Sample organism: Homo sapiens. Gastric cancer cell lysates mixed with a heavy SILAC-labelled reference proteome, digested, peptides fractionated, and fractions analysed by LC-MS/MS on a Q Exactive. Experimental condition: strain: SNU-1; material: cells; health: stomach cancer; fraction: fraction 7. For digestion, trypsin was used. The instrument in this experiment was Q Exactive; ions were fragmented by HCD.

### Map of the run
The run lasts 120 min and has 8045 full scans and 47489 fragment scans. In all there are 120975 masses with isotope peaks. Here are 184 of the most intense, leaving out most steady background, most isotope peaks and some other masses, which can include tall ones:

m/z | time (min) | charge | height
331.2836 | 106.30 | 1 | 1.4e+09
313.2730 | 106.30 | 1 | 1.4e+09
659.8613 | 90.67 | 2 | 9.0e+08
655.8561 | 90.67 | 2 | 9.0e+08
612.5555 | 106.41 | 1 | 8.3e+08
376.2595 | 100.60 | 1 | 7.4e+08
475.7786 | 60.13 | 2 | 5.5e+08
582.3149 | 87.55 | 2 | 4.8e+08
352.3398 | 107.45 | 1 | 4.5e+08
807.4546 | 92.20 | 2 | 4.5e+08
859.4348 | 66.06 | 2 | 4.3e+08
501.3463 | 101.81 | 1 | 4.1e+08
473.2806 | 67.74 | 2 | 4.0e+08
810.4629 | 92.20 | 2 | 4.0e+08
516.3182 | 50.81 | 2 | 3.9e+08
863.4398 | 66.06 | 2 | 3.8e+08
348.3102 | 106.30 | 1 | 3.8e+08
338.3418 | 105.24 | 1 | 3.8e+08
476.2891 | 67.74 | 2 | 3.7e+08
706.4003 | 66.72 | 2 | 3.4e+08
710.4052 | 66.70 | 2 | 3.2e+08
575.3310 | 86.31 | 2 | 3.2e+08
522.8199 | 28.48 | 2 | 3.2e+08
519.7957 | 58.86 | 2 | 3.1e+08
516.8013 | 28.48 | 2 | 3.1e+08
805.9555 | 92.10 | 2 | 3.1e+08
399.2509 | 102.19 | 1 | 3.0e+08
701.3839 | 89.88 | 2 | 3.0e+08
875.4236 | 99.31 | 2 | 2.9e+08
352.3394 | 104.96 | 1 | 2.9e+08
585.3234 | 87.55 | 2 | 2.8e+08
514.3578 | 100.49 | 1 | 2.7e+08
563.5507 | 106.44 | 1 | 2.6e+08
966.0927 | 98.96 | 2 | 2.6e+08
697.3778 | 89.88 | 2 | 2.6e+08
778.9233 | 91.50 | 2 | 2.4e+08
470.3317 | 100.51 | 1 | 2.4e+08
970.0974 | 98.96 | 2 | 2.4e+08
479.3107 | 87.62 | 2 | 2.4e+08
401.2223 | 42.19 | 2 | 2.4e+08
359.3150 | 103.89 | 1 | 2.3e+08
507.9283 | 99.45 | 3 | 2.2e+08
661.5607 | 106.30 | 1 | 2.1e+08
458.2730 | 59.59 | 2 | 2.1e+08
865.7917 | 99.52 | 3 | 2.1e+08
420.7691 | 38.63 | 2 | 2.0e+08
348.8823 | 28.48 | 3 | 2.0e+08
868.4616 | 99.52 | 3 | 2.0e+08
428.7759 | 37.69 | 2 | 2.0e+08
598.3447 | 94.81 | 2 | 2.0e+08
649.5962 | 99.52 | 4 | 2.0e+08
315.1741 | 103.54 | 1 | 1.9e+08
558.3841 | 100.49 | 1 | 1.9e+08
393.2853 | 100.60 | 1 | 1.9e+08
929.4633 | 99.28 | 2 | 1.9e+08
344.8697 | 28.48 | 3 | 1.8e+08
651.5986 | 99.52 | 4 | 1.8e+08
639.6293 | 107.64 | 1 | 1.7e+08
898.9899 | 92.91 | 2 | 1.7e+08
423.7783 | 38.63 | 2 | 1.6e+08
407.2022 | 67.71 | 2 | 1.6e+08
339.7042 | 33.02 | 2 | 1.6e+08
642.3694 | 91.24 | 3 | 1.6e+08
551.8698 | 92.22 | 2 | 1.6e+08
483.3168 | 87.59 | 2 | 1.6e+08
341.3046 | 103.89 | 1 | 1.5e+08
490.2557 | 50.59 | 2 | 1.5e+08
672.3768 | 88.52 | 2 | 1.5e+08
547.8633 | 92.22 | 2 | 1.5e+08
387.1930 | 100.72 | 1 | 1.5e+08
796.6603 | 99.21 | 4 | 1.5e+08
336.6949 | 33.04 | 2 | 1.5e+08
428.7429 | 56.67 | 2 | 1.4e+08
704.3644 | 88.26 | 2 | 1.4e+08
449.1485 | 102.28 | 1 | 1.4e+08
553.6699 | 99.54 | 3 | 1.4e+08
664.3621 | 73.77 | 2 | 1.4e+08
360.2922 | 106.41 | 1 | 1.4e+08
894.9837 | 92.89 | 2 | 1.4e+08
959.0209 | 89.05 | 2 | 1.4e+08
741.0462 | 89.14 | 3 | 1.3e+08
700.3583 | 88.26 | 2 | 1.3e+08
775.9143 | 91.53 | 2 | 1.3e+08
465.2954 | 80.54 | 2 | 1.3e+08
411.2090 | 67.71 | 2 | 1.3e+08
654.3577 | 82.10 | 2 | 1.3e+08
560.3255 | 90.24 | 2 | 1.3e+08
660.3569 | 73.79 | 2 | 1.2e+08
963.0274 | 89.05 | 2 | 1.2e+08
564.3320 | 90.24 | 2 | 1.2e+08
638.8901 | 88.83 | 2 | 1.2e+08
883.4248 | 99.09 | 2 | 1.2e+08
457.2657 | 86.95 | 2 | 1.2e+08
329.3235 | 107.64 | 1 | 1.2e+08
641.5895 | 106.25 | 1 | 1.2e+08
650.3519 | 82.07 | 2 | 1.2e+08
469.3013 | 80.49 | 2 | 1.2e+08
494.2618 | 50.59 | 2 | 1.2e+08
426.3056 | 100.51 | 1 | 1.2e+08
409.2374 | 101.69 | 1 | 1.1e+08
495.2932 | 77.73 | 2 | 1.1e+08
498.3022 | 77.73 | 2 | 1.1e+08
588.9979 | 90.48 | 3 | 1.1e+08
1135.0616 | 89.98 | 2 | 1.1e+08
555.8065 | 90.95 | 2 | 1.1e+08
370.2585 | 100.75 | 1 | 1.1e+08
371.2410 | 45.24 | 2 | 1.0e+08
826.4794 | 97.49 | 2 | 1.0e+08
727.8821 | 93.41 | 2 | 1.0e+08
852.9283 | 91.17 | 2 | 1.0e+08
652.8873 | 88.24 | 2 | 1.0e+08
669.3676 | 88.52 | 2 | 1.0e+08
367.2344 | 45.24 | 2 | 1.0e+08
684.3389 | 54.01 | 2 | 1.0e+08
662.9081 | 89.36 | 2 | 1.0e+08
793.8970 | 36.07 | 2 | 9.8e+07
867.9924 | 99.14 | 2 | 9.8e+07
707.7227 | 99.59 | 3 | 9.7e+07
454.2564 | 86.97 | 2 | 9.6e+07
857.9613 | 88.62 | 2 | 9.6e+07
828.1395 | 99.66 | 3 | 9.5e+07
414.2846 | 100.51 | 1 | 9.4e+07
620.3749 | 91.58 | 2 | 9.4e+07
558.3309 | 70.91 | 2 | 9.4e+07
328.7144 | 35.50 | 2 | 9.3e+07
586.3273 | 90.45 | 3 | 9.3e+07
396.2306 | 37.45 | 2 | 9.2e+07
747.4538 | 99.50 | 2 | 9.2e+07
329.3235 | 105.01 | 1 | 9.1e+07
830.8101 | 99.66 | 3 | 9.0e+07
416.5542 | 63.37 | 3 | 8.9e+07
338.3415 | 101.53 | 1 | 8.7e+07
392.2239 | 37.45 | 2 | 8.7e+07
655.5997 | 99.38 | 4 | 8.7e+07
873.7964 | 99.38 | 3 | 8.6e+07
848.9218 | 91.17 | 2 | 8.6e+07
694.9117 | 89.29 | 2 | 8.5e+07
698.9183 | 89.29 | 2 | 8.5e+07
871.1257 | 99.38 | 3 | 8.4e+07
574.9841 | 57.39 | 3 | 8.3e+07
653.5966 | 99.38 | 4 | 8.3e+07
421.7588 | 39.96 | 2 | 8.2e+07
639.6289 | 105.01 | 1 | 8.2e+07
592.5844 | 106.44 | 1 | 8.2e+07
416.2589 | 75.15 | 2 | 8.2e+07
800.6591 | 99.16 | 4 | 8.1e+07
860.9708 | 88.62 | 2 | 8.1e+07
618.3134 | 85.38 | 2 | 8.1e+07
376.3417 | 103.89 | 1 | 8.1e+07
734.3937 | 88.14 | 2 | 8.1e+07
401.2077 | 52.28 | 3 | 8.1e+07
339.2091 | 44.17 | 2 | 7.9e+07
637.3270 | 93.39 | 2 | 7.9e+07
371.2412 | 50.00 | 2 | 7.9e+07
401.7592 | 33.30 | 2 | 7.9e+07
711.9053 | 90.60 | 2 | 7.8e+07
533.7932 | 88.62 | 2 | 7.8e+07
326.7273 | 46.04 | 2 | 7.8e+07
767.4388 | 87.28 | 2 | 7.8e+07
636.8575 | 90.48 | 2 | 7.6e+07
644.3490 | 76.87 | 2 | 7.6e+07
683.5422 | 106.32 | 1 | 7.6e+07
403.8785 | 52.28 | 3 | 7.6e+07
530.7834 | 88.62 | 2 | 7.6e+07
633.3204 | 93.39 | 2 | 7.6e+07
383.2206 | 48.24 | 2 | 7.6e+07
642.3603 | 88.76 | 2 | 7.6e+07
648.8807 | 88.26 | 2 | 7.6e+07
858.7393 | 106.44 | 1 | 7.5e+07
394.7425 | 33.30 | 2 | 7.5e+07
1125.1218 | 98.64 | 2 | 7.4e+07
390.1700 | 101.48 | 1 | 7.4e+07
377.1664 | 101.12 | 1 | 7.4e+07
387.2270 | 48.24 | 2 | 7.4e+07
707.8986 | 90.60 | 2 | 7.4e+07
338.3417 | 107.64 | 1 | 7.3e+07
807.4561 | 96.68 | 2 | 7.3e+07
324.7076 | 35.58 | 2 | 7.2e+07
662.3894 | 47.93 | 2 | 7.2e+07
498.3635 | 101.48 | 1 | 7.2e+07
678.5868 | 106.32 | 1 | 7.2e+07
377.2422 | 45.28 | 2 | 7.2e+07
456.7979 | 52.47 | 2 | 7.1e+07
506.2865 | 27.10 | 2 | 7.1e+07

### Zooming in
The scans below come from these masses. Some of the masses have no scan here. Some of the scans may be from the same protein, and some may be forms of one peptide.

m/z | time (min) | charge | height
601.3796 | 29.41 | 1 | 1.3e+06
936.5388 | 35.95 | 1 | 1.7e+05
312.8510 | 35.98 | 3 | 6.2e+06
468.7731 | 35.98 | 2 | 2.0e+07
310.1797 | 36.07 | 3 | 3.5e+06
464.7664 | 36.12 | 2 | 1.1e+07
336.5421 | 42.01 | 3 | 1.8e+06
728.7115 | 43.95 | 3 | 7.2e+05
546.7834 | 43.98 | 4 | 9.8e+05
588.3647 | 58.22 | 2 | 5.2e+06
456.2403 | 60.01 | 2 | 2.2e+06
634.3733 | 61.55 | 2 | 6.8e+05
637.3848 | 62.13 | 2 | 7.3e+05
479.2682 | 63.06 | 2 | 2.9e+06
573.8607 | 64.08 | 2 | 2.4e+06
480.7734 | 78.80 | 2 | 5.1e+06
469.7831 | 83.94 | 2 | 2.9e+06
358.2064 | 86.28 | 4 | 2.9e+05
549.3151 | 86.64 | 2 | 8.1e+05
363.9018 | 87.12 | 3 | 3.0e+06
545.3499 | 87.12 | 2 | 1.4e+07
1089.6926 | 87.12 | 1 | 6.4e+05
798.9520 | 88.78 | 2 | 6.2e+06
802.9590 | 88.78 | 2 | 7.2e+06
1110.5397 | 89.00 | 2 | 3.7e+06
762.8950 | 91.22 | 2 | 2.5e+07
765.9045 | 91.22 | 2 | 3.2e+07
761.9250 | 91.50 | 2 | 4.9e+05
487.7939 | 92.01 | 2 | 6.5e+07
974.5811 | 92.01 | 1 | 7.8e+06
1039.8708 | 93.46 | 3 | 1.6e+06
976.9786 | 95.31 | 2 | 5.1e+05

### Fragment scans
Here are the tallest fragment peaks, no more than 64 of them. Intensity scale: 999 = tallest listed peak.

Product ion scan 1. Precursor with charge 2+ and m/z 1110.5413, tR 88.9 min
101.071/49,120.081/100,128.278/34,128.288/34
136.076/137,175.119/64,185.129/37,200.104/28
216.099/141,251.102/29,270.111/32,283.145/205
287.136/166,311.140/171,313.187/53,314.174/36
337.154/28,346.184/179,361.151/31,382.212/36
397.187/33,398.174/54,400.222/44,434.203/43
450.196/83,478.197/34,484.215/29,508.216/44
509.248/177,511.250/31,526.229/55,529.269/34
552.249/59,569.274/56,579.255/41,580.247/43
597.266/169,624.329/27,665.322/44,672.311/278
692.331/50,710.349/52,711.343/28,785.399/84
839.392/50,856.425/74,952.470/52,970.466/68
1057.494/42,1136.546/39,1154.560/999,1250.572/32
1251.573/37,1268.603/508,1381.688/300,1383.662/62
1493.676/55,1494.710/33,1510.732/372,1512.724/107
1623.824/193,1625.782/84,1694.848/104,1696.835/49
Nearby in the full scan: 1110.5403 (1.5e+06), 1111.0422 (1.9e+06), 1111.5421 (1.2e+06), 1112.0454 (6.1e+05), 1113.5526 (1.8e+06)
What it could be: {"FYSQAIELNPSNAIYYGNR": "99%"}
Matched peaks:
101.07: imm(Q)
120.08: imm(F)
136.08: imm(Y)
175.12: y1
185.13: int. AI
200.10: int. QA
216.10: int. SQ
251.10: int. YS
283.15: a2
287.14: int. SQA
311.14: b2
313.19: int. QAI
314.17: int. AIE
346.18: y3
398.17: b3
400.22: int. SQAI
450.20: int. YSQA
508.22: b4-H2O
509.25: y4
526.23: b4
569.27: y10-NH3^2
579.26: b5-H2O
580.25: b5-NH3
597.27: b5
672.31: y5
692.33: b6-H2O
710.35: b6
785.40: y6
839.39: b7
856.43: y7
952.47: b8
970.47: y8
1057.49: y9
1136.55: y10-H2O
1154.56: y10
1251.57: y11-NH3
1268.60: y11
1381.69: y12
1510.73: y13
1623.82: y14
1694.85: y15

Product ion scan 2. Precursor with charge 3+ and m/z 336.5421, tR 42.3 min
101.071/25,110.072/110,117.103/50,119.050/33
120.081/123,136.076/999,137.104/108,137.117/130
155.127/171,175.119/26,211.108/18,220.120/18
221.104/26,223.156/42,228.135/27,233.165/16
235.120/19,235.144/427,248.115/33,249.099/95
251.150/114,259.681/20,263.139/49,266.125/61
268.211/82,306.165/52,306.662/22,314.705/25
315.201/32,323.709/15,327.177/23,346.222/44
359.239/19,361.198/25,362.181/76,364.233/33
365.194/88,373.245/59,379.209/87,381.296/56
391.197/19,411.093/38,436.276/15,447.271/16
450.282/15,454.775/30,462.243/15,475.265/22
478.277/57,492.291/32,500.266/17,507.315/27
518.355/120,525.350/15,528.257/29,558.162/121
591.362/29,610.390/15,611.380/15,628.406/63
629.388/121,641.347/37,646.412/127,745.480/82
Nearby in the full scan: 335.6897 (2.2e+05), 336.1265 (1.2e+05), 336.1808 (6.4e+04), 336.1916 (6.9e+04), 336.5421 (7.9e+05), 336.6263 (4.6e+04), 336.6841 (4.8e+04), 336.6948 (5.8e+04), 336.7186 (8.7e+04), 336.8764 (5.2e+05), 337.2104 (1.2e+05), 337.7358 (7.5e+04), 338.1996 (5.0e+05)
What it could be: {"VYVQHLLK(+8.01)": "99%"}
Matched peaks:
101.07: imm(Q)
110.07: imm(H)
136.08: imm(Y)
137.12: y1-H2O
155.13: y1
223.16: int. HL-CO
228.14: int. VQ
235.14: a2
251.15: int. HL
259.68: y4^2
263.14: b2
266.13: int. QH
268.21: y2
315.20: y5-NH3^2
323.71: y5^2
364.23: int. HLL
365.19: int. VQH
373.25: y6^2
379.21: int. QHL
381.30: y3
391.20: int. YVQ
454.78: y7^2
478.28: int. VQHL
492.29: int. QHLL
518.36: y4
528.26: int. YVQH
629.39: y5-NH3
646.41: y5
745.48: y6

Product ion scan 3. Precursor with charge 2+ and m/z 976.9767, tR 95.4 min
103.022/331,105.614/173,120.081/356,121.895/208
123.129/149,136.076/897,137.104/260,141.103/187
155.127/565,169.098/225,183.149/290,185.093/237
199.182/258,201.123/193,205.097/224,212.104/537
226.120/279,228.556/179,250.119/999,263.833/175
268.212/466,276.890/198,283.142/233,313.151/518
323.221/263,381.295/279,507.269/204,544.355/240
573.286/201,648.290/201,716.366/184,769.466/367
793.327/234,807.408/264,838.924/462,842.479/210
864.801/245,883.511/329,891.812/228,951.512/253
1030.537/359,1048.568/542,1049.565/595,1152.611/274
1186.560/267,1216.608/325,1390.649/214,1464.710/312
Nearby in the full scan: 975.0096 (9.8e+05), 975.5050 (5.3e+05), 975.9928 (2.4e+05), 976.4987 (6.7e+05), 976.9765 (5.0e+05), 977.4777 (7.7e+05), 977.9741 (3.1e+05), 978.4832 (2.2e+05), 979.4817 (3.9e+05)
What it could be: {"NYPNTFWM(+15.99)NPQYLIK(+8.01)": "99%"}
Matched peaks:
120.08: imm(F)
136.08: imm(Y)
155.13: y1
250.12: a2
268.21: y2
313.15: int. PNT
381.30: y3
507.27: y8-NH3^2
544.36: y4
769.47: y6
793.33: int. PNTFWM(+15.99)
883.51: y7
1030.54: y8
1216.61: y9

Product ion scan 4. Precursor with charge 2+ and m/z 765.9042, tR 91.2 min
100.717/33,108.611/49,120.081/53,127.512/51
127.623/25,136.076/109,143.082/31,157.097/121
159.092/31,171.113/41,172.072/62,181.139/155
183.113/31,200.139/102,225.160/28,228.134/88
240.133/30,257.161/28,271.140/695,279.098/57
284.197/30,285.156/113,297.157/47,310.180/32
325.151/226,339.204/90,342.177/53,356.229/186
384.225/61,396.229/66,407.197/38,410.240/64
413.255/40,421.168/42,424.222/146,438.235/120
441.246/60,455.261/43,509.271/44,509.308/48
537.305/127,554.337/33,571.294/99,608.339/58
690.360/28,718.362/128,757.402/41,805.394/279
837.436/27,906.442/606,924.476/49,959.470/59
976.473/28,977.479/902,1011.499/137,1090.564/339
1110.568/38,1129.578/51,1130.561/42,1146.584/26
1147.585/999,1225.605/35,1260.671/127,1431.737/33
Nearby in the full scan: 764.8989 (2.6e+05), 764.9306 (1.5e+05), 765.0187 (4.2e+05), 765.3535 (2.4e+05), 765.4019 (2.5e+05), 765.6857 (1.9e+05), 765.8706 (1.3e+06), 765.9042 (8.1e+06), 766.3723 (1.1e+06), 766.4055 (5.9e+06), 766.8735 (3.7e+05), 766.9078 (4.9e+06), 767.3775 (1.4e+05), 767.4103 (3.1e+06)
What it could be: {"VGNLGLATSFFNER(+6.02)": "99%"}
Matched peaks:
120.08: imm(F)
157.10: b2
171.11: int. LG
172.07: int. GN
181.14: y1
200.14: int. NL-CO
228.13: int. NL
271.14: b3
284.20: int. LGL
285.16: int. GNL
310.18: y2
342.18: int. GNLG
356.23: a4
384.23: b4
407.20: y3-NH3
413.26: a5
424.22: y3
441.25: b5
537.31: b6-NH3
571.29: y4
608.34: b7-NH3
718.36: y5
805.39: y6
906.44: y7
959.47: y8-H2O
977.48: y8
1090.56: y9
1129.58: y10-H2O
1130.56: y10-NH3
1147.59: y10
1260.67: y11
1431.74: y13

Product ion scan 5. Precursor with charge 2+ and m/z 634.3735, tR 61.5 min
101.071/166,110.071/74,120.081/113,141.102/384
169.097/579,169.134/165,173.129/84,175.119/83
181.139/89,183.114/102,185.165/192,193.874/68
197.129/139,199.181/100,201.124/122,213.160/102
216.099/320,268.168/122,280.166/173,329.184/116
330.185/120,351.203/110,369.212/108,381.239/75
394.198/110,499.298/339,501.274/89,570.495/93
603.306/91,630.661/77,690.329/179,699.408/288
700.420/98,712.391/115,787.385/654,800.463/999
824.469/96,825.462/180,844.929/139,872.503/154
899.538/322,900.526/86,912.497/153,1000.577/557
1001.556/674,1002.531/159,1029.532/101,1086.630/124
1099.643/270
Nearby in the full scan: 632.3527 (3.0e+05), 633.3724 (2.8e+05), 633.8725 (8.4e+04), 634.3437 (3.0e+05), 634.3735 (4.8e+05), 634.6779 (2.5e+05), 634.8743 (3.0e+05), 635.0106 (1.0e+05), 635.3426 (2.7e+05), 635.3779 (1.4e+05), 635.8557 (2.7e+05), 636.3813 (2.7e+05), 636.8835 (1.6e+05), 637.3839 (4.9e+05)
What it could be: {"APVTVTSLPAGVR": "99%"}
Matched peaks:
141.10: a2
169.10: b2
169.13: int. PV-CO
173.13: int. VT-CO
175.12: y1
183.11: int. VT-H2O
197.13: int. PV
201.12: int. VT
268.17: b3
351.20: b4-H2O
369.21: b4
499.30: y5
699.41: y7
800.46: y8
899.54: y9
1000.58: y10
1099.64: y11

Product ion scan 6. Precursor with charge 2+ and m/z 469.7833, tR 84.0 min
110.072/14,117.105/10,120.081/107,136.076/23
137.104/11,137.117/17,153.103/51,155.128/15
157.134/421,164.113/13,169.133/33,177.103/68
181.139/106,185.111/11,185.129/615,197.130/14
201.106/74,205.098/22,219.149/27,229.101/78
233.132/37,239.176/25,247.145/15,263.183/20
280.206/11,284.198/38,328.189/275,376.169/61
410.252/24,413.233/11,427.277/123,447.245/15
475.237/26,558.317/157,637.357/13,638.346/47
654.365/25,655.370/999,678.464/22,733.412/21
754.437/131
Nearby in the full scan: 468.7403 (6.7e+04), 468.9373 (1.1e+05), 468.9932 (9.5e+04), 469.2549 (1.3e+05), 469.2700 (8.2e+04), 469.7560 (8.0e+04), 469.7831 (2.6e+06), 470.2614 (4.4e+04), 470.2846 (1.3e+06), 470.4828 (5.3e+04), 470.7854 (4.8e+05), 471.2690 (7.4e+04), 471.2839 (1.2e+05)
What it could be: {"ALVPMFVR(+6.02)": "99%"}
Matched peaks:
120.08: imm(F)
157.13: a2
164.11: y1-NH3
169.13: int. VP-CO
181.14: y1
185.13: b2
197.13: int. VP
201.11: int. PM-CO
219.15: int. FV-CO
229.10: int. PM
247.15: int. FV
263.18: y2-NH3
280.21: y2
284.20: b3
328.19: y5^2
376.17: int. PMF
410.25: y3-NH3
427.28: y3
475.24: int. VPMF
558.32: y4
638.35: y5-NH3
655.37: y5
754.44: y6

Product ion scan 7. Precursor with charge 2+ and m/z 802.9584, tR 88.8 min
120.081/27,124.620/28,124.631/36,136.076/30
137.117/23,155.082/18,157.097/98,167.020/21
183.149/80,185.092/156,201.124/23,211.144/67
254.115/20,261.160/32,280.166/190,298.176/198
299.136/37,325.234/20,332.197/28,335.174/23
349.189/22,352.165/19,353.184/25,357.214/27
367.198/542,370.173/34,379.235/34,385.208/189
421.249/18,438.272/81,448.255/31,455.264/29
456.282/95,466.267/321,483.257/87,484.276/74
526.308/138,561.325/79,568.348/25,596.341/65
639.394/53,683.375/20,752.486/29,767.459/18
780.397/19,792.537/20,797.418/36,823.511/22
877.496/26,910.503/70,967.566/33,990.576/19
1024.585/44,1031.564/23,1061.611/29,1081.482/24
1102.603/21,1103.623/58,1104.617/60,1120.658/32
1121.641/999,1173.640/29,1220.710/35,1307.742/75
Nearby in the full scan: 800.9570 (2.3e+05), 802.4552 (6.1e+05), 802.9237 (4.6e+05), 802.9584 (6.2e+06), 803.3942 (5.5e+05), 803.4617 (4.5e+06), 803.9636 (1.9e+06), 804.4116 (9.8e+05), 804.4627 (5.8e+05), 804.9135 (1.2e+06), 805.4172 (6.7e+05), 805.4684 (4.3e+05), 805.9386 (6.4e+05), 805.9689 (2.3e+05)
What it could be: {"SPISVPGGSALISNLGK(+8.01)": "99%"}
Matched peaks:
137.12: y1-H2O
155.08: int. PG
157.10: a2
183.15: int. PI-CO
185.09: b2
201.12: int. IS
211.14: int. PI
280.17: b3-H2O
298.18: b3
299.14: int. PGGS
325.23: y3
357.21: a4
367.20: b4-H2O
370.17: int. PGGSA
385.21: b4
456.28: a5
466.27: b5-H2O
483.26: int. PGGSAL
484.28: b5
526.31: y5
561.33: y12^2
639.39: y6
823.51: y8
967.57: y10
1024.59: y11
1103.62: y12-H2O
1104.62: y12-NH3
1121.64: y12
1220.71: y13
1307.74: y14

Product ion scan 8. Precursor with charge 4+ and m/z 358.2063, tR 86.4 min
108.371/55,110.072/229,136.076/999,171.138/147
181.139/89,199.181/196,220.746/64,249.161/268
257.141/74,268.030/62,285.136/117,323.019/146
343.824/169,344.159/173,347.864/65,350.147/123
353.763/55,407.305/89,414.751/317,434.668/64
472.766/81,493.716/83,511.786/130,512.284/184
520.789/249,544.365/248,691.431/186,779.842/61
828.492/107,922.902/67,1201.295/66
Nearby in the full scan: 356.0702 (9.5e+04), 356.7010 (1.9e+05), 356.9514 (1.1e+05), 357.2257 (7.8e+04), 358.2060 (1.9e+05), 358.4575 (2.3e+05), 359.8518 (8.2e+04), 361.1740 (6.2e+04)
What it could be: {"LLYPDHFHLLR(+6.02)": "99%"}
Matched peaks:
110.07: imm(H)
136.08: imm(Y)
181.14: y1
199.18: a2
257.14: int. HF-CO
285.14: int. HF
350.15: int. PDH
407.31: y3
414.75: y6^2
511.79: y8-H2O^2
520.79: y8^2
544.37: y4
691.43: y5
828.49: y6

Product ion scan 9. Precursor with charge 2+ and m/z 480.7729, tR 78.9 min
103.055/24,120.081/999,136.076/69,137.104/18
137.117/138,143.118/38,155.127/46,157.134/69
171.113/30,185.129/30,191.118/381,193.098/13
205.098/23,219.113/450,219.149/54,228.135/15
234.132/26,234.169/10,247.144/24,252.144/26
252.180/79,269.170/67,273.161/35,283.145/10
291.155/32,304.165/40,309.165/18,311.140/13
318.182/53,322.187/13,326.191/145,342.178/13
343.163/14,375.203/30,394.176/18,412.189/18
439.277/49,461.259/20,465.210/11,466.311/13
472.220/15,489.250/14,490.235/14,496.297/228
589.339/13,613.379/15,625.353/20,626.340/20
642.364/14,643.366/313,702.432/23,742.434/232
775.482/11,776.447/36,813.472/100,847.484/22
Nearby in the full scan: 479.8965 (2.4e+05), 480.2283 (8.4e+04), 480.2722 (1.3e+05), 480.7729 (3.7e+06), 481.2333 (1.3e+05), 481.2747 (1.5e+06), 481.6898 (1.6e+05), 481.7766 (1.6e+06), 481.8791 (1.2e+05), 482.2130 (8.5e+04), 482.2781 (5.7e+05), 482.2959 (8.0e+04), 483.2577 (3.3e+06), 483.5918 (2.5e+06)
What it could be: {"FAVFGLGNK(+8.01)": "99%"}
Matched peaks:
120.08: imm(F)
137.12: y1-H2O
143.12: int. AV-CO
155.13: y1
171.11: int. AV
191.12: a2
205.10: int. FG
219.11: b2
219.15: int. VF-CO
228.14: int. GLG
247.14: int. VF
252.14: y2-NH3
269.17: y2
304.17: int. VFG
309.17: y3-NH3
318.18: b3
322.19: y6^2
326.19: y3
342.18: int. GLGN
375.20: int. AVFG
439.28: y4
496.30: y5
626.34: y6-NH3
643.37: y6
742.43: y7
813.47: y8

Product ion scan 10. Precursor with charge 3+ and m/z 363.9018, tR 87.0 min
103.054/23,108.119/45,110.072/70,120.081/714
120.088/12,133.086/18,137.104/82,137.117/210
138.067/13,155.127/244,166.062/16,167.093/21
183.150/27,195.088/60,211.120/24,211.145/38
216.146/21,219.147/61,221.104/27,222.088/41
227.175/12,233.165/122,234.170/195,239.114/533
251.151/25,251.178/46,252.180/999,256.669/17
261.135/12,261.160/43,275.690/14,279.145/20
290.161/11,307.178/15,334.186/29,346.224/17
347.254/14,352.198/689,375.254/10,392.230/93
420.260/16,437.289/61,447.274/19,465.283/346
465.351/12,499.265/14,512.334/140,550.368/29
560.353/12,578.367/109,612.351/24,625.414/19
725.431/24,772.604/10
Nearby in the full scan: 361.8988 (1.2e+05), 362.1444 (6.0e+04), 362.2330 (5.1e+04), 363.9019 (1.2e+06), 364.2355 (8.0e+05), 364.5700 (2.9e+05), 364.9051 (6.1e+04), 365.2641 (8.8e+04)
What it could be: {"THILLFLPK(+8.01)": "99%"}
Matched peaks:
110.07: imm(H)
120.08: imm(F)
137.12: y1-H2O
155.13: y1
183.15: int. LP-CO
211.12: a2
211.15: int. LP
221.10: b2-H2O
227.18: int. IL
233.17: int. LF-CO
234.17: y2-H2O
239.11: b2
251.15: int. HI
252.18: y2
256.67: y4^2
261.16: int. LF
334.19: b3-H2O
347.25: y3-H2O
352.20: b3
437.29: a4
447.27: b4-H2O
465.28: b4
512.33: y4
550.37: a5
560.35: b5-H2O
578.37: b5
625.41: y5
725.43: b6

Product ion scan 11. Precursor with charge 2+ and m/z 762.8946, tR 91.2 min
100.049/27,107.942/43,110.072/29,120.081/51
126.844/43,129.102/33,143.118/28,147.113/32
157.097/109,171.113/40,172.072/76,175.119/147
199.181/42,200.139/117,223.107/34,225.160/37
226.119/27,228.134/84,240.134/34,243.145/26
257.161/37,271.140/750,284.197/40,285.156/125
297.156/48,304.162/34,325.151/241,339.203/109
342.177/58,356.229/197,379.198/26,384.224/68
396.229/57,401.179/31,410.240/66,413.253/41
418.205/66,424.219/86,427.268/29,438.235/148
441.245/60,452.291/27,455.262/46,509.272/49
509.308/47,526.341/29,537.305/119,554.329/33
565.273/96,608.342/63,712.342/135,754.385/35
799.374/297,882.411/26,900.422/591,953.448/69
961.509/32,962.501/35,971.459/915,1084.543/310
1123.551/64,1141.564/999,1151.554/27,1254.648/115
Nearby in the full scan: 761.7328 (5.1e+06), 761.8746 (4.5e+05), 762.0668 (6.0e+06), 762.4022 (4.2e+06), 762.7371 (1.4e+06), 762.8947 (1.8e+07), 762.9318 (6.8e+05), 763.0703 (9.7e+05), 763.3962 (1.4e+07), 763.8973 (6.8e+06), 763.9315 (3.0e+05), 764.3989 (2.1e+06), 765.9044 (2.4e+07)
Against scan 4, this peptide measures about 6.02 Da lighter. Shared peaks include scan 4's b2, b3, b4 and b5. Shifted by that mass: that scan's y1 to 175.12, y2 to 304.16, y3 to 418.21, y4 to 565.27, y5 to 712.34.
What it could be: {"VGNLGLATSFFNER": "99%"}
Matched peaks:
120.08: imm(F)
129.10: a2
143.12: int. LG-CO
157.10: b2
171.11: int. LG
172.07: int. GN
175.12: y1
200.14: int. NL-CO
228.13: int. NL
243.15: a3
271.14: b3
284.20: int. LGL
285.16: int. GNL
304.16: y2
342.18: int. GNLG
356.23: a4
384.22: b4
401.18: y3-NH3
413.25: a5
418.21: y3
424.22: b5-NH3
441.25: b5
537.31: b6-NH3
554.33: b6
565.27: y4
608.34: b7-NH3
712.34: y5
754.39: prec-NH3^2
799.37: y6
882.41: y7-H2O
900.42: y7
953.45: y8-H2O
971.46: y8
1084.54: y9
1123.55: y10-H2O
1141.56: y10
1254.65: y11

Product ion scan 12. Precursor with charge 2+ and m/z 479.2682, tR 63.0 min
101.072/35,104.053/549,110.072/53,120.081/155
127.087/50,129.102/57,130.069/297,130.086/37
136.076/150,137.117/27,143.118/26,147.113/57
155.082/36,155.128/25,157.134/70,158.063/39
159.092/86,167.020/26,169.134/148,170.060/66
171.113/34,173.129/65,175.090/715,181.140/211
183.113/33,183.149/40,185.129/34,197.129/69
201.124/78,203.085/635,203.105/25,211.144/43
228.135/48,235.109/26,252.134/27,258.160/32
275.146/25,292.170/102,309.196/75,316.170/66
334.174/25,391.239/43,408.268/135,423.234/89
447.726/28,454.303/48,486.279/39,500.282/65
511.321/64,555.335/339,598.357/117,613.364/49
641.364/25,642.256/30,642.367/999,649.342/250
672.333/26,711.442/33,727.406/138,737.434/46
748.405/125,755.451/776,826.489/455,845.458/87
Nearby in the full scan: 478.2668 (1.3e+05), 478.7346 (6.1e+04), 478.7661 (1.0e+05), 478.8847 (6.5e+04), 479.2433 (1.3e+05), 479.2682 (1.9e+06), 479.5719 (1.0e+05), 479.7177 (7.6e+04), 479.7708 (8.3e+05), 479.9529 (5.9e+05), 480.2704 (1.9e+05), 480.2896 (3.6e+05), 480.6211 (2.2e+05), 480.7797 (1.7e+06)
What it could be: {"MALSFVQR(+6.02)": "99%"}
Matched peaks:
101.07: imm(Q)
104.05: imm(M)
120.08: imm(F)
157.13: int. AL-CO
173.13: int. LS-CO
175.09: a2
181.14: y1
183.11: int. LS-H2O
185.13: int. AL
201.12: int. LS
203.09: b2
228.14: int. VQ
235.11: int. SF
292.17: y2-NH3
309.20: y2
316.17: b3
334.17: int. SFV
391.24: y3-NH3
408.27: y3
555.34: y4
642.37: y5
649.34: b6
737.43: y6-H2O
755.45: y6
826.49: y7

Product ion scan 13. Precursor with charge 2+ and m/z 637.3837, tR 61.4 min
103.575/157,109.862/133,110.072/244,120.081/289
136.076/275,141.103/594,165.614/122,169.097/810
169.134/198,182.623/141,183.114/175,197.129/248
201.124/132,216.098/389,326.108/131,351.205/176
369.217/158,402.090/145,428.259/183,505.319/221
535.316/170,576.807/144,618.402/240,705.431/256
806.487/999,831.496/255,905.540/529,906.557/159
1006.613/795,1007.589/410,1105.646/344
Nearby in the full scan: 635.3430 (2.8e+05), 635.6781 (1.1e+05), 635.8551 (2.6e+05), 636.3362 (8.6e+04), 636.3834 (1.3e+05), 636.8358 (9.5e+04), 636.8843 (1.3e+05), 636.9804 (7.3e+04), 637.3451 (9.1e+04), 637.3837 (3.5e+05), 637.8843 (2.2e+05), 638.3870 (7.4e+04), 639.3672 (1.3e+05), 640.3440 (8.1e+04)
Compared with scan 5, the neutral mass is about 6.02 Da heavier. Recurring here: that scan's b2 and b4. Shifted by that mass: that scan's y5 to 505.32, y7 to 705.43, y8 to 806.49, y9 to 905.54, y10 to 1006.61.
What it could be: {"APVTVTSLPAGVR(+6.02)": "99%"}
Matched peaks:
141.10: a2
169.10: b2
169.13: int. PV-CO
183.11: int. VT-H2O
197.13: int. PV
201.12: int. VT
351.21: b4-H2O
369.22: b4
505.32: y5
618.40: y6
705.43: y7
806.49: y8
905.54: y9
1006.61: y10
1105.65: y11

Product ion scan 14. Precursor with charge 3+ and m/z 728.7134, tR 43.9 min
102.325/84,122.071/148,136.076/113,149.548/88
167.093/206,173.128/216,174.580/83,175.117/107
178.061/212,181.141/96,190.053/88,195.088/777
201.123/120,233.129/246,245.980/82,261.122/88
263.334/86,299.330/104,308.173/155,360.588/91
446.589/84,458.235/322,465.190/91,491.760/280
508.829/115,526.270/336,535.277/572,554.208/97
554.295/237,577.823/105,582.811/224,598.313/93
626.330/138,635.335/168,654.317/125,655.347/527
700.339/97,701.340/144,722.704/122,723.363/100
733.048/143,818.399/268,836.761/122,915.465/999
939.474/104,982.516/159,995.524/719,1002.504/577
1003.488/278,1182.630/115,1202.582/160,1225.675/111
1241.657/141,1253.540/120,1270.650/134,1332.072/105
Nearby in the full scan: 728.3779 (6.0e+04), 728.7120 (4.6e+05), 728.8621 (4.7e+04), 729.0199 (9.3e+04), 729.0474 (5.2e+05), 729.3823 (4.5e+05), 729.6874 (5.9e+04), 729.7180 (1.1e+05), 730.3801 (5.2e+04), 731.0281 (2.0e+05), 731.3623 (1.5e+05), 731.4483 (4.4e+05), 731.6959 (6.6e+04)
What it could be: {"GHLSR(+6.02)PEAQSLSPYTTSANR(+6.02)": "99%"}
Matched peaks:
136.08: imm(Y)
167.09: a2
173.13: int. LS-CO
181.14: y1
195.09: b2
201.12: int. LS
233.13: int. PY-CO
261.12: int. PY
308.17: b3
458.24: y8^2
491.76: b9^2
526.27: b10-H2O^2
535.28: b10^2
554.30: y5
582.81: b11-H2O^2
626.33: b12-H2O^2
635.34: b12^2
655.35: y6
722.70: prec-H2O^3
818.40: y7
915.47: y8
982.52: b9
995.52: y18^2
1002.50: y9
1182.63: b11

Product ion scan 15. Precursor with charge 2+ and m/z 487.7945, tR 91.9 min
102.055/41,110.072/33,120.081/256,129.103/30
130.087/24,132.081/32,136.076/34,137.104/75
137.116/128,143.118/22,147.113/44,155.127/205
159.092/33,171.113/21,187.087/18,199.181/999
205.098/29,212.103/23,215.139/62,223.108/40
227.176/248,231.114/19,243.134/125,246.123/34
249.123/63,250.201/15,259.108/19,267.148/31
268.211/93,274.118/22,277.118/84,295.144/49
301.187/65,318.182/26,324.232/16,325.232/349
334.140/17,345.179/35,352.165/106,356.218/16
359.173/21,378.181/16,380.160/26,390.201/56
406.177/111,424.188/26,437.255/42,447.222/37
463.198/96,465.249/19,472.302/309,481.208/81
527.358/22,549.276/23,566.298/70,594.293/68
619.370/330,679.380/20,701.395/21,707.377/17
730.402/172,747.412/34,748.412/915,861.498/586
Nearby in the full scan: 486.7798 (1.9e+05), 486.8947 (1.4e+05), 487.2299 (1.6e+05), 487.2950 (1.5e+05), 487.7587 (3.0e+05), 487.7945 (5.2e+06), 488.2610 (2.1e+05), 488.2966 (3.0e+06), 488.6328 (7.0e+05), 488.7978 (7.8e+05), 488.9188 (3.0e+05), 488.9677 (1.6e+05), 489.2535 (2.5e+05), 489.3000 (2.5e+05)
What it could be: {"ILEFFGLK(+8.01)": "99%"}
Matched peaks:
102.06: imm(E)
120.08: imm(F)
137.12: y1-H2O
143.12: int. GL-CO
155.13: y1
171.11: int. GL
199.18: a2
205.10: int. FG
215.14: int. LE-CO
227.18: b2
243.13: int. LE
249.12: int. EF-CO
250.20: y2-H2O
259.11: int. EF-H2O
267.15: int. FF-CO
268.21: y2
277.12: int. EF
295.14: int. FF
318.18: int. FGL
325.23: y3
352.17: int. FFG
356.22: b3
390.20: int. LEF
406.18: int. EFF-H2O
424.19: int. EFF
465.25: int. FFGL
472.30: y4
481.21: int. EFFG
619.37: y5
679.38: a6
707.38: b6
730.40: y6-H2O
748.41: y6
861.50: y7

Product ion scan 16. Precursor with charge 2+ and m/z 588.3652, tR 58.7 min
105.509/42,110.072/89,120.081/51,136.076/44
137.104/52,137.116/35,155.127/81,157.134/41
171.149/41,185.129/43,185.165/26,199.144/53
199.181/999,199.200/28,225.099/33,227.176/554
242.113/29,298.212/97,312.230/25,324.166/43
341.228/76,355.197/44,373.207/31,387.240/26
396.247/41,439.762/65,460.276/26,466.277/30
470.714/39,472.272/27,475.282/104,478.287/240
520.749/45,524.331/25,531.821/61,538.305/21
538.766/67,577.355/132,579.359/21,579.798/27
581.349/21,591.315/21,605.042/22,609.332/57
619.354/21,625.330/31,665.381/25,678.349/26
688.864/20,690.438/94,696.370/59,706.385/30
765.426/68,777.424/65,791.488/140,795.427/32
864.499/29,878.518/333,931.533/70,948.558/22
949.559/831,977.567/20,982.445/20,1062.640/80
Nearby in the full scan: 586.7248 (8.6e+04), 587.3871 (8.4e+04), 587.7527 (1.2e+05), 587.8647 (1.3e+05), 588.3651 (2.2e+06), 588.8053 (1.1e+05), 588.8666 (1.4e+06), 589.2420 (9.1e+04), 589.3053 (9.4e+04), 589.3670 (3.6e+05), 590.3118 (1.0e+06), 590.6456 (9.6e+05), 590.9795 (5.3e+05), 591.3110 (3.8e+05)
What it could be: {"LLASTLVHSVK(+8.01)": "99%"}
Matched peaks:
110.07: imm(H)
137.12: y1-H2O
155.13: y1
157.13: int. LA-CO
185.13: int. LA
199.18: a2
225.10: int. HS
227.18: b2
298.21: b3
324.17: int. VHS
341.23: y3
373.21: int. LAST
387.24: y7-H2O^2
396.25: y7^2
439.76: y8^2
460.28: y4-H2O
466.28: y9-H2O^2
475.28: y9^2
478.29: y4
531.82: y10^2
577.36: y5
579.36: prec-H2O^2
690.44: y6
791.49: y7
878.52: y8
949.56: y9
1062.64: y10

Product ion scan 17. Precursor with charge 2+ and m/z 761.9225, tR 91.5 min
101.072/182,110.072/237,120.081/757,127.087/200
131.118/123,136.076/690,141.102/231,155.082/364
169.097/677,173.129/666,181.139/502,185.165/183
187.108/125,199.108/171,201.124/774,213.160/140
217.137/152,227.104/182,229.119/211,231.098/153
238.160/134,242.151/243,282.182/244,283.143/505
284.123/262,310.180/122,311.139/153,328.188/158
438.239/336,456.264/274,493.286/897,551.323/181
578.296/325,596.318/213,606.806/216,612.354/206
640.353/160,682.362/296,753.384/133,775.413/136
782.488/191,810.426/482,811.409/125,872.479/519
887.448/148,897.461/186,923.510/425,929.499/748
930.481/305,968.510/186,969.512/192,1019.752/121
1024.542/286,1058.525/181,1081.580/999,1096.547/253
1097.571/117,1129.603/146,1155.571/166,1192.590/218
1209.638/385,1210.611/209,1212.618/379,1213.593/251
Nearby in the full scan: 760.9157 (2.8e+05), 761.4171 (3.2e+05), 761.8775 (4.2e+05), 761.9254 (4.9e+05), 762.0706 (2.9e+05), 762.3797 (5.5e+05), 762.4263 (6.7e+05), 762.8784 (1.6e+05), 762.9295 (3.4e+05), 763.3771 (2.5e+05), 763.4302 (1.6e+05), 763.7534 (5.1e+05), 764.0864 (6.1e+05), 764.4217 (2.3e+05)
What it could be: {"SLLQGTIQMIQER(+6.02)": "99%"}
Matched peaks:
101.07: imm(Q)
173.13: a2
181.14: y1
201.12: b2
310.18: y2
438.24: y3
551.32: y4
596.32: y10-H2O^2
682.36: y5
810.43: y6
923.51: y7
1024.54: y8
1081.58: y9
1192.59: y10-NH3
1209.64: y10

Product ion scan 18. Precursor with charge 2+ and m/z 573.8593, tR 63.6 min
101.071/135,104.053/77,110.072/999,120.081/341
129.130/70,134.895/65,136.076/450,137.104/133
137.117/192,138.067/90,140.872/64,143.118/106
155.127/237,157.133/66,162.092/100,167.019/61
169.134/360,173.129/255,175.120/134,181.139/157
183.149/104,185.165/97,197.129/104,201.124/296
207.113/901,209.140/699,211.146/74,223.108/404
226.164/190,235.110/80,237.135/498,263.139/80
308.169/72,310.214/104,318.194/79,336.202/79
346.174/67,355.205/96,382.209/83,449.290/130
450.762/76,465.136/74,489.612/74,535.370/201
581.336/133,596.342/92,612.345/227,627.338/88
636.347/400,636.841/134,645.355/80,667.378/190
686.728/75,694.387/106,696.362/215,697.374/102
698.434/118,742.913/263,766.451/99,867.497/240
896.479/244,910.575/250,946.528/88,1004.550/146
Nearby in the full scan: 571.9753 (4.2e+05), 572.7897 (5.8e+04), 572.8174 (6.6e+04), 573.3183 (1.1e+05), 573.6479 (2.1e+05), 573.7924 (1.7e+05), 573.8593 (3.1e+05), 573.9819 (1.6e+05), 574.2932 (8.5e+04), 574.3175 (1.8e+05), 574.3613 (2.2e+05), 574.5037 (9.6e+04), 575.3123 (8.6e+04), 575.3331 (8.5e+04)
What it could be: {"HVVLYPLVAK(+8.01)": "99%"}
Matched peaks:
110.07: imm(H)
136.08: imm(Y)
137.12: y1-H2O
155.13: y1
209.14: a2
226.16: y2
237.14: b2
310.21: int. PLV
318.19: b3-H2O
336.20: b3
355.21: b6^2
449.29: b4
535.37: y5
612.35: b5
698.43: y6

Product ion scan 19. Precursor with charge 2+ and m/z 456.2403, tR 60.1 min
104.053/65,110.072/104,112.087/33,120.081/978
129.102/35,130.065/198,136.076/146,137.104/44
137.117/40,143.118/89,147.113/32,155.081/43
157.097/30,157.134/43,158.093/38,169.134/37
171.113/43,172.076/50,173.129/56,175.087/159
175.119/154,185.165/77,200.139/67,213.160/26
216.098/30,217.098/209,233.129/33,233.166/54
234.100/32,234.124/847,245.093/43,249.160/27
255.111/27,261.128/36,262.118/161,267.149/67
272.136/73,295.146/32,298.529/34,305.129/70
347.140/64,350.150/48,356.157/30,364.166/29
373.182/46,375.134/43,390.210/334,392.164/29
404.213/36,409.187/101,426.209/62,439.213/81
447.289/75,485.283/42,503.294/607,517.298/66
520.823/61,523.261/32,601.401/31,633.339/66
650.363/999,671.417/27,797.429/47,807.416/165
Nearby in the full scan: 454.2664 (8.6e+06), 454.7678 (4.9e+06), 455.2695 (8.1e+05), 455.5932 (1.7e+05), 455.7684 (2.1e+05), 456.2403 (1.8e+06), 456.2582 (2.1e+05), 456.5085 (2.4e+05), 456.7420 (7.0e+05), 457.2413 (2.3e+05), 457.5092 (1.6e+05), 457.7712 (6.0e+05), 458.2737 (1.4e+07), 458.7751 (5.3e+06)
What it could be: {"NFFLTNR": "98%"}
Matched peaks:
112.09: imm(R-NH3)
120.08: imm(F)
158.09: y1-NH3
175.12: y1
216.10: int. TN
234.12: a2
245.09: b2-NH3
262.12: b2
267.15: int. FF-CO
272.14: y2-NH3
295.15: int. FF
373.18: y3-NH3
390.21: y3
392.16: b3-NH3
409.19: b3
485.28: y4-H2O
503.29: y4
633.34: y5-NH3
650.36: y5
797.43: y6

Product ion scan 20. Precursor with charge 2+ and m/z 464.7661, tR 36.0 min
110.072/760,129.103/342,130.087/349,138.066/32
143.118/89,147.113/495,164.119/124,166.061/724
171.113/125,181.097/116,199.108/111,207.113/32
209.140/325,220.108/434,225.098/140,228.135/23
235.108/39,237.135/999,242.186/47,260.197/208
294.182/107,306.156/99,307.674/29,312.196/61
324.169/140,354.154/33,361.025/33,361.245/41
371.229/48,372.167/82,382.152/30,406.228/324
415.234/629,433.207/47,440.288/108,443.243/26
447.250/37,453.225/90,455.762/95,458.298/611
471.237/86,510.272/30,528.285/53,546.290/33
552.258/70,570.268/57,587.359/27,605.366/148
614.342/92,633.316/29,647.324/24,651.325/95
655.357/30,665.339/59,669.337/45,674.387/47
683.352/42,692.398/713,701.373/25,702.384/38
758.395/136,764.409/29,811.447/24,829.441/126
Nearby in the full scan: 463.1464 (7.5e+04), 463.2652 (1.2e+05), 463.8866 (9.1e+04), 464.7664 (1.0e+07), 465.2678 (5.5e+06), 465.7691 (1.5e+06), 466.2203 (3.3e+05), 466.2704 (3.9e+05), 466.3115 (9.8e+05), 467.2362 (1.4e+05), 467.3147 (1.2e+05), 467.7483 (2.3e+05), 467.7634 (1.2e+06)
What it could be: {"VHSFPTLK": "99%"}
Matched peaks:
110.07: imm(H)
129.10: y1-H2O
130.09: y1-NH3
147.11: y1
171.11: int. PT-CO
181.10: int. PT-H2O
199.11: int. PT
207.11: int. SF-CO
209.14: a2
225.10: int. HS
235.11: int. SF
237.14: b2
242.19: y2-H2O
260.20: y2
294.18: y5-H2O^2
306.16: b3-H2O
324.17: b3
354.15: int. HSF-H2O
361.25: y3
372.17: int. HSF
406.23: y7-H2O^2
415.23: y7^2
433.21: int. SFPT
440.29: y4-H2O
443.24: a4
453.23: b4-H2O
455.76: prec-H2O^2
458.30: y4
471.24: b4
587.36: y5-H2O
605.37: y5
651.33: b6-H2O
669.34: b6
674.39: y6-H2O
692.40: y6
764.41: b7-H2O
811.45: y7-H2O

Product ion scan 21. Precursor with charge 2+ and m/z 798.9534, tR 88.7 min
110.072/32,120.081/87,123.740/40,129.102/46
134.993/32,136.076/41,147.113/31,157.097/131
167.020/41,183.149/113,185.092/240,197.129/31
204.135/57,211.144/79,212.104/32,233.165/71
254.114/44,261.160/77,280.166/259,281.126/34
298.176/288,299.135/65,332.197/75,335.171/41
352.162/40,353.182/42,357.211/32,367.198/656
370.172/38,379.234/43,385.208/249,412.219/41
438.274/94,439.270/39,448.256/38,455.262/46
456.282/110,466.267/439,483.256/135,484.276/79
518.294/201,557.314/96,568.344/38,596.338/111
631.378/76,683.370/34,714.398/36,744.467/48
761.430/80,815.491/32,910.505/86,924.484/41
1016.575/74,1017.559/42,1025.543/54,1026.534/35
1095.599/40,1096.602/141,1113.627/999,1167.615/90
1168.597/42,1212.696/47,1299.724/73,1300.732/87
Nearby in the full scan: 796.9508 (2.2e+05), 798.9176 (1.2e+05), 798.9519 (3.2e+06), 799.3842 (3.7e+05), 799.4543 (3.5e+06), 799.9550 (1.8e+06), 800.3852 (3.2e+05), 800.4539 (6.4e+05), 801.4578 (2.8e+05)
Relative to scan 7, this peptide measures about 8.01 Da lighter. The peaks in common include that scan's b2, b3, b4 and b5. Shifted by that mass, divided by the ion's charge: that scan's y5 to 518.29, y6 to 631.38, y11 to 1016.58, y12 to 1113.63, y12^2 to 557.31.
What it could be: {"SPISVPGGSALISNLGK": "99%"}
Matched peaks:
129.10: y1-H2O
147.11: y1
157.10: a2
183.15: int. PI-CO
185.09: b2
197.13: int. VP
204.14: y2
211.14: int. PI
212.10: int. PGG
280.17: b3-H2O
298.18: b3
299.14: int. PGGS
357.21: a4
367.20: b4-H2O
370.17: int. PGGSA
385.21: b4
456.28: a5
466.27: b5-H2O
483.26: int. PGGSAL
484.28: b5
518.29: y5
557.31: y12^2
631.38: y6
744.47: y7
1016.58: y11
1096.60: y12-NH3
1113.63: y12
1212.70: y13
1299.72: y14
1300.73: y14 M+1

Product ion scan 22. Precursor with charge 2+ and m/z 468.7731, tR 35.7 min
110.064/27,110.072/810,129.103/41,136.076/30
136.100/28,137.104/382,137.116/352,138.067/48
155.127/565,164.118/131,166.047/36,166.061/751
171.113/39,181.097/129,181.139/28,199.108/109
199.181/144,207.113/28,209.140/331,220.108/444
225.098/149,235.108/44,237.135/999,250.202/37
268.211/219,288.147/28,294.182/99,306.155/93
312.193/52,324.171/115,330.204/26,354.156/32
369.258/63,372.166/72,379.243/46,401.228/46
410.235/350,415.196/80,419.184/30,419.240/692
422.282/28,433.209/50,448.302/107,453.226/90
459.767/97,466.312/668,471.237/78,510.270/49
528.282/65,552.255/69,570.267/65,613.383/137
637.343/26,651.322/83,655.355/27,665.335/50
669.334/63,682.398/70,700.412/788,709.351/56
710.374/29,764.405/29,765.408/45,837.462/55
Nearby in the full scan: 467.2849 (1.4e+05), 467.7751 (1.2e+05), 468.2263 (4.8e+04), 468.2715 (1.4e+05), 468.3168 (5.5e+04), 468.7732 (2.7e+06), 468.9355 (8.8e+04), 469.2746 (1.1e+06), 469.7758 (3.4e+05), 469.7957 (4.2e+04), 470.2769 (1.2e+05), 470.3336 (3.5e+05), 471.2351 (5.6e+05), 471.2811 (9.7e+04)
Compared with scan 20, the neutral mass is about 8.01 Da heavier. The peaks in common include that scan's b2, b3, b4 and b6. Moved by the same mass: that scan's y1 to 155.13, y2 to 268.21, y3 to 369.26, y4 to 466.31, y5 to 613.38.
What it could be: {"VHSFPTLK(+8.01)": "99%"}
Matched peaks:
110.07: imm(H)
137.12: y1-H2O
155.13: y1
171.11: int. PT-CO
181.10: int. PT-H2O
199.11: int. PT
207.11: int. SF-CO
209.14: a2
225.10: int. HS
235.11: int. SF
237.14: b2
250.20: y2-H2O
268.21: y2
294.18: int. PTL-H2O
306.16: b3-H2O
312.19: int. PTL
324.17: b3
354.16: int. HSF-H2O
369.26: y3
372.17: int. HSF
410.24: y7-H2O^2
419.24: y7^2
433.21: int. SFPT
448.30: y4-H2O
453.23: b4-H2O
459.77: prec-H2O^2
466.31: y4
471.24: b4
613.38: y5
651.32: b6-H2O
669.33: b6
682.40: y6-H2O
700.41: y6
764.41: b7-H2O
837.46: y7

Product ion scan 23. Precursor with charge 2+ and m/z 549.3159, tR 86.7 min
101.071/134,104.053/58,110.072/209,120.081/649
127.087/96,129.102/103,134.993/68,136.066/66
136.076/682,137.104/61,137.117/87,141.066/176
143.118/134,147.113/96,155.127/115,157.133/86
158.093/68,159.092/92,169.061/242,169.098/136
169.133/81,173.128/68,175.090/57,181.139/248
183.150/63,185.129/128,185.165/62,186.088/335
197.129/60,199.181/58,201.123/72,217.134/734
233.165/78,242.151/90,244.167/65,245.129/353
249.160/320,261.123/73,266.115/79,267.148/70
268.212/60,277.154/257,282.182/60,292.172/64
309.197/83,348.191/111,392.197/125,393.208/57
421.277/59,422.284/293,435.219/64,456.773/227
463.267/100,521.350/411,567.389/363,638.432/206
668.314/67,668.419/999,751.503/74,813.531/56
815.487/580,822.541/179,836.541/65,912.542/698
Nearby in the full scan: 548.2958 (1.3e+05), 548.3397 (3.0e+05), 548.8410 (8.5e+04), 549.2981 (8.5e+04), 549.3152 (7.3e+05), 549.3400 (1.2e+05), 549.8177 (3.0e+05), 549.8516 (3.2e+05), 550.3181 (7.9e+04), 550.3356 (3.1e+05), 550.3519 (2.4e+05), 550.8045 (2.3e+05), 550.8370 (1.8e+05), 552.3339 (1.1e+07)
What it could be: {"ANPFFVLQR(+6.02)": "99%"}
Matched peaks:
101.07: imm(Q)
120.08: imm(F)
158.09: a2
169.06: b2-NH3
181.14: y1
186.09: b2
217.13: int. PF-CO
242.15: int. LQ
245.13: int. PF
266.12: b3-NH3
292.17: y2-NH3
309.20: y2
392.20: int. PFF
422.28: y3
456.77: y7^2
521.35: y4
668.42: y5
815.49: y6
912.54: y7

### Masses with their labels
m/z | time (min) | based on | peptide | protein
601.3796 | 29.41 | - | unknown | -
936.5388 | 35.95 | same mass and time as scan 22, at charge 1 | VHSFPTLK(+8.01) | P4HB
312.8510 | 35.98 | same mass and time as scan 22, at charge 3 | VHSFPTLK(+8.01) | P4HB
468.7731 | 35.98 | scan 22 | VHSFPTLK(+8.01) | P4HB
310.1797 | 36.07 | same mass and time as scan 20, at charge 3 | VHSFPTLK | P4HB
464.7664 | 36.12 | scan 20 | VHSFPTLK | P4HB
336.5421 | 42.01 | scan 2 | VYVQHLLK(+8.01) | POR
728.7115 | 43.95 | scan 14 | GHLSR(+6.02)PEAQSLSPYTTSANR(+6.02) | MTA2
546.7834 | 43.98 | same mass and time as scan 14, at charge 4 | GHLSR(+6.02)PEAQSLSPYTTSANR(+6.02) | MTA2
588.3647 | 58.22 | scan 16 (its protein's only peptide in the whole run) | LLASTLVHSVK(+8.01) | BCLAF1 (rests on one peptide)
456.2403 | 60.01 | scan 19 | NFFLTNR | CAPN2
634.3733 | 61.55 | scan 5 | APVTVTSLPAGVR | HCFC1
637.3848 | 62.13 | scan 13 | APVTVTSLPAGVR(+6.02) | HCFC1
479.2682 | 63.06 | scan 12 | MALSFVQR(+6.02) | GPS1
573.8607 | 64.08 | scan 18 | HVVLYPLVAK(+8.01) | AIP
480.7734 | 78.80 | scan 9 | FAVFGLGNK(+8.01) | POR
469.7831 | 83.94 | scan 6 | ALVPMFVR(+6.02) | POR
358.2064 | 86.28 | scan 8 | LLYPDHFHLLR(+6.02) | PPP5C
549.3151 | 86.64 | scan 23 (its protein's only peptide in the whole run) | ANPFFVLQR(+6.02) | TBC1D9B (rests on one peptide)
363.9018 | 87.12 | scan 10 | THILLFLPK(+8.01) | P4HB
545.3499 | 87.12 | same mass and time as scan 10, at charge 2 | THILLFLPK(+8.01) | P4HB
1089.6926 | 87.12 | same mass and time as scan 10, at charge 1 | THILLFLPK(+8.01) | P4HB
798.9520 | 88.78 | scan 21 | SPISVPGGSALISNLGK | HCFC1
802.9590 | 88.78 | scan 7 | SPISVPGGSALISNLGK(+8.01) | HCFC1
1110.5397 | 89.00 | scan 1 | FYSQAIELNPSNAIYYGNR | PPP5C
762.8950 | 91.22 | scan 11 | VGNLGLATSFFNER | DDX3X
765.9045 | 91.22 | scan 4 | VGNLGLATSFFNER(+6.02) | DDX3X
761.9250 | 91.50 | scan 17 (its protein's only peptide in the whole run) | SLLQGTIQMIQER(+6.02) | CEMIP2 (rests on one peptide)
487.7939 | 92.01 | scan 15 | ILEFFGLK(+8.01) | P4HB
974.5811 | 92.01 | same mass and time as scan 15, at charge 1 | ILEFFGLK(+8.01) | P4HB
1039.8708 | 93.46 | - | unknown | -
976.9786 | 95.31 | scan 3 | NYPNTFWM(+15.99)NPQYLIK(+8.01) | CAPN2

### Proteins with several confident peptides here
- Scans 1 and 8: 2 peptides of Serine/threonine-protein phosphatase 5 (PPP5C, P53041). These scans cover residues 50-68 and 291-301 of its 499 residues.
- Scans 2, 6 and 9: 3 peptides of NADPH--cytochrome P450 reductase (POR, P16435). These scans cover residues 168-176, 507-514 and 603-610 of its 677 residues.
- Scans 3 and 19: 2 peptides of Calpain-2 catalytic subunit (CAPN2, P17655). These scans cover residues 376-390 and 451-457 of its 700 residues.
- Scans 5, 7, 13 and 21: 2 peptides of Host cell factor 1 (HCFC1, P51610). These scans cover residues 512-524 and 666-682 of its 2035 residues.
- Scans 10, 15, 20 and 22: 3 peptides of Protein disulfide-isomerase (P4HB, P07237). These scans cover residues 255-263, 301-308 and 437-444 of its 508 residues.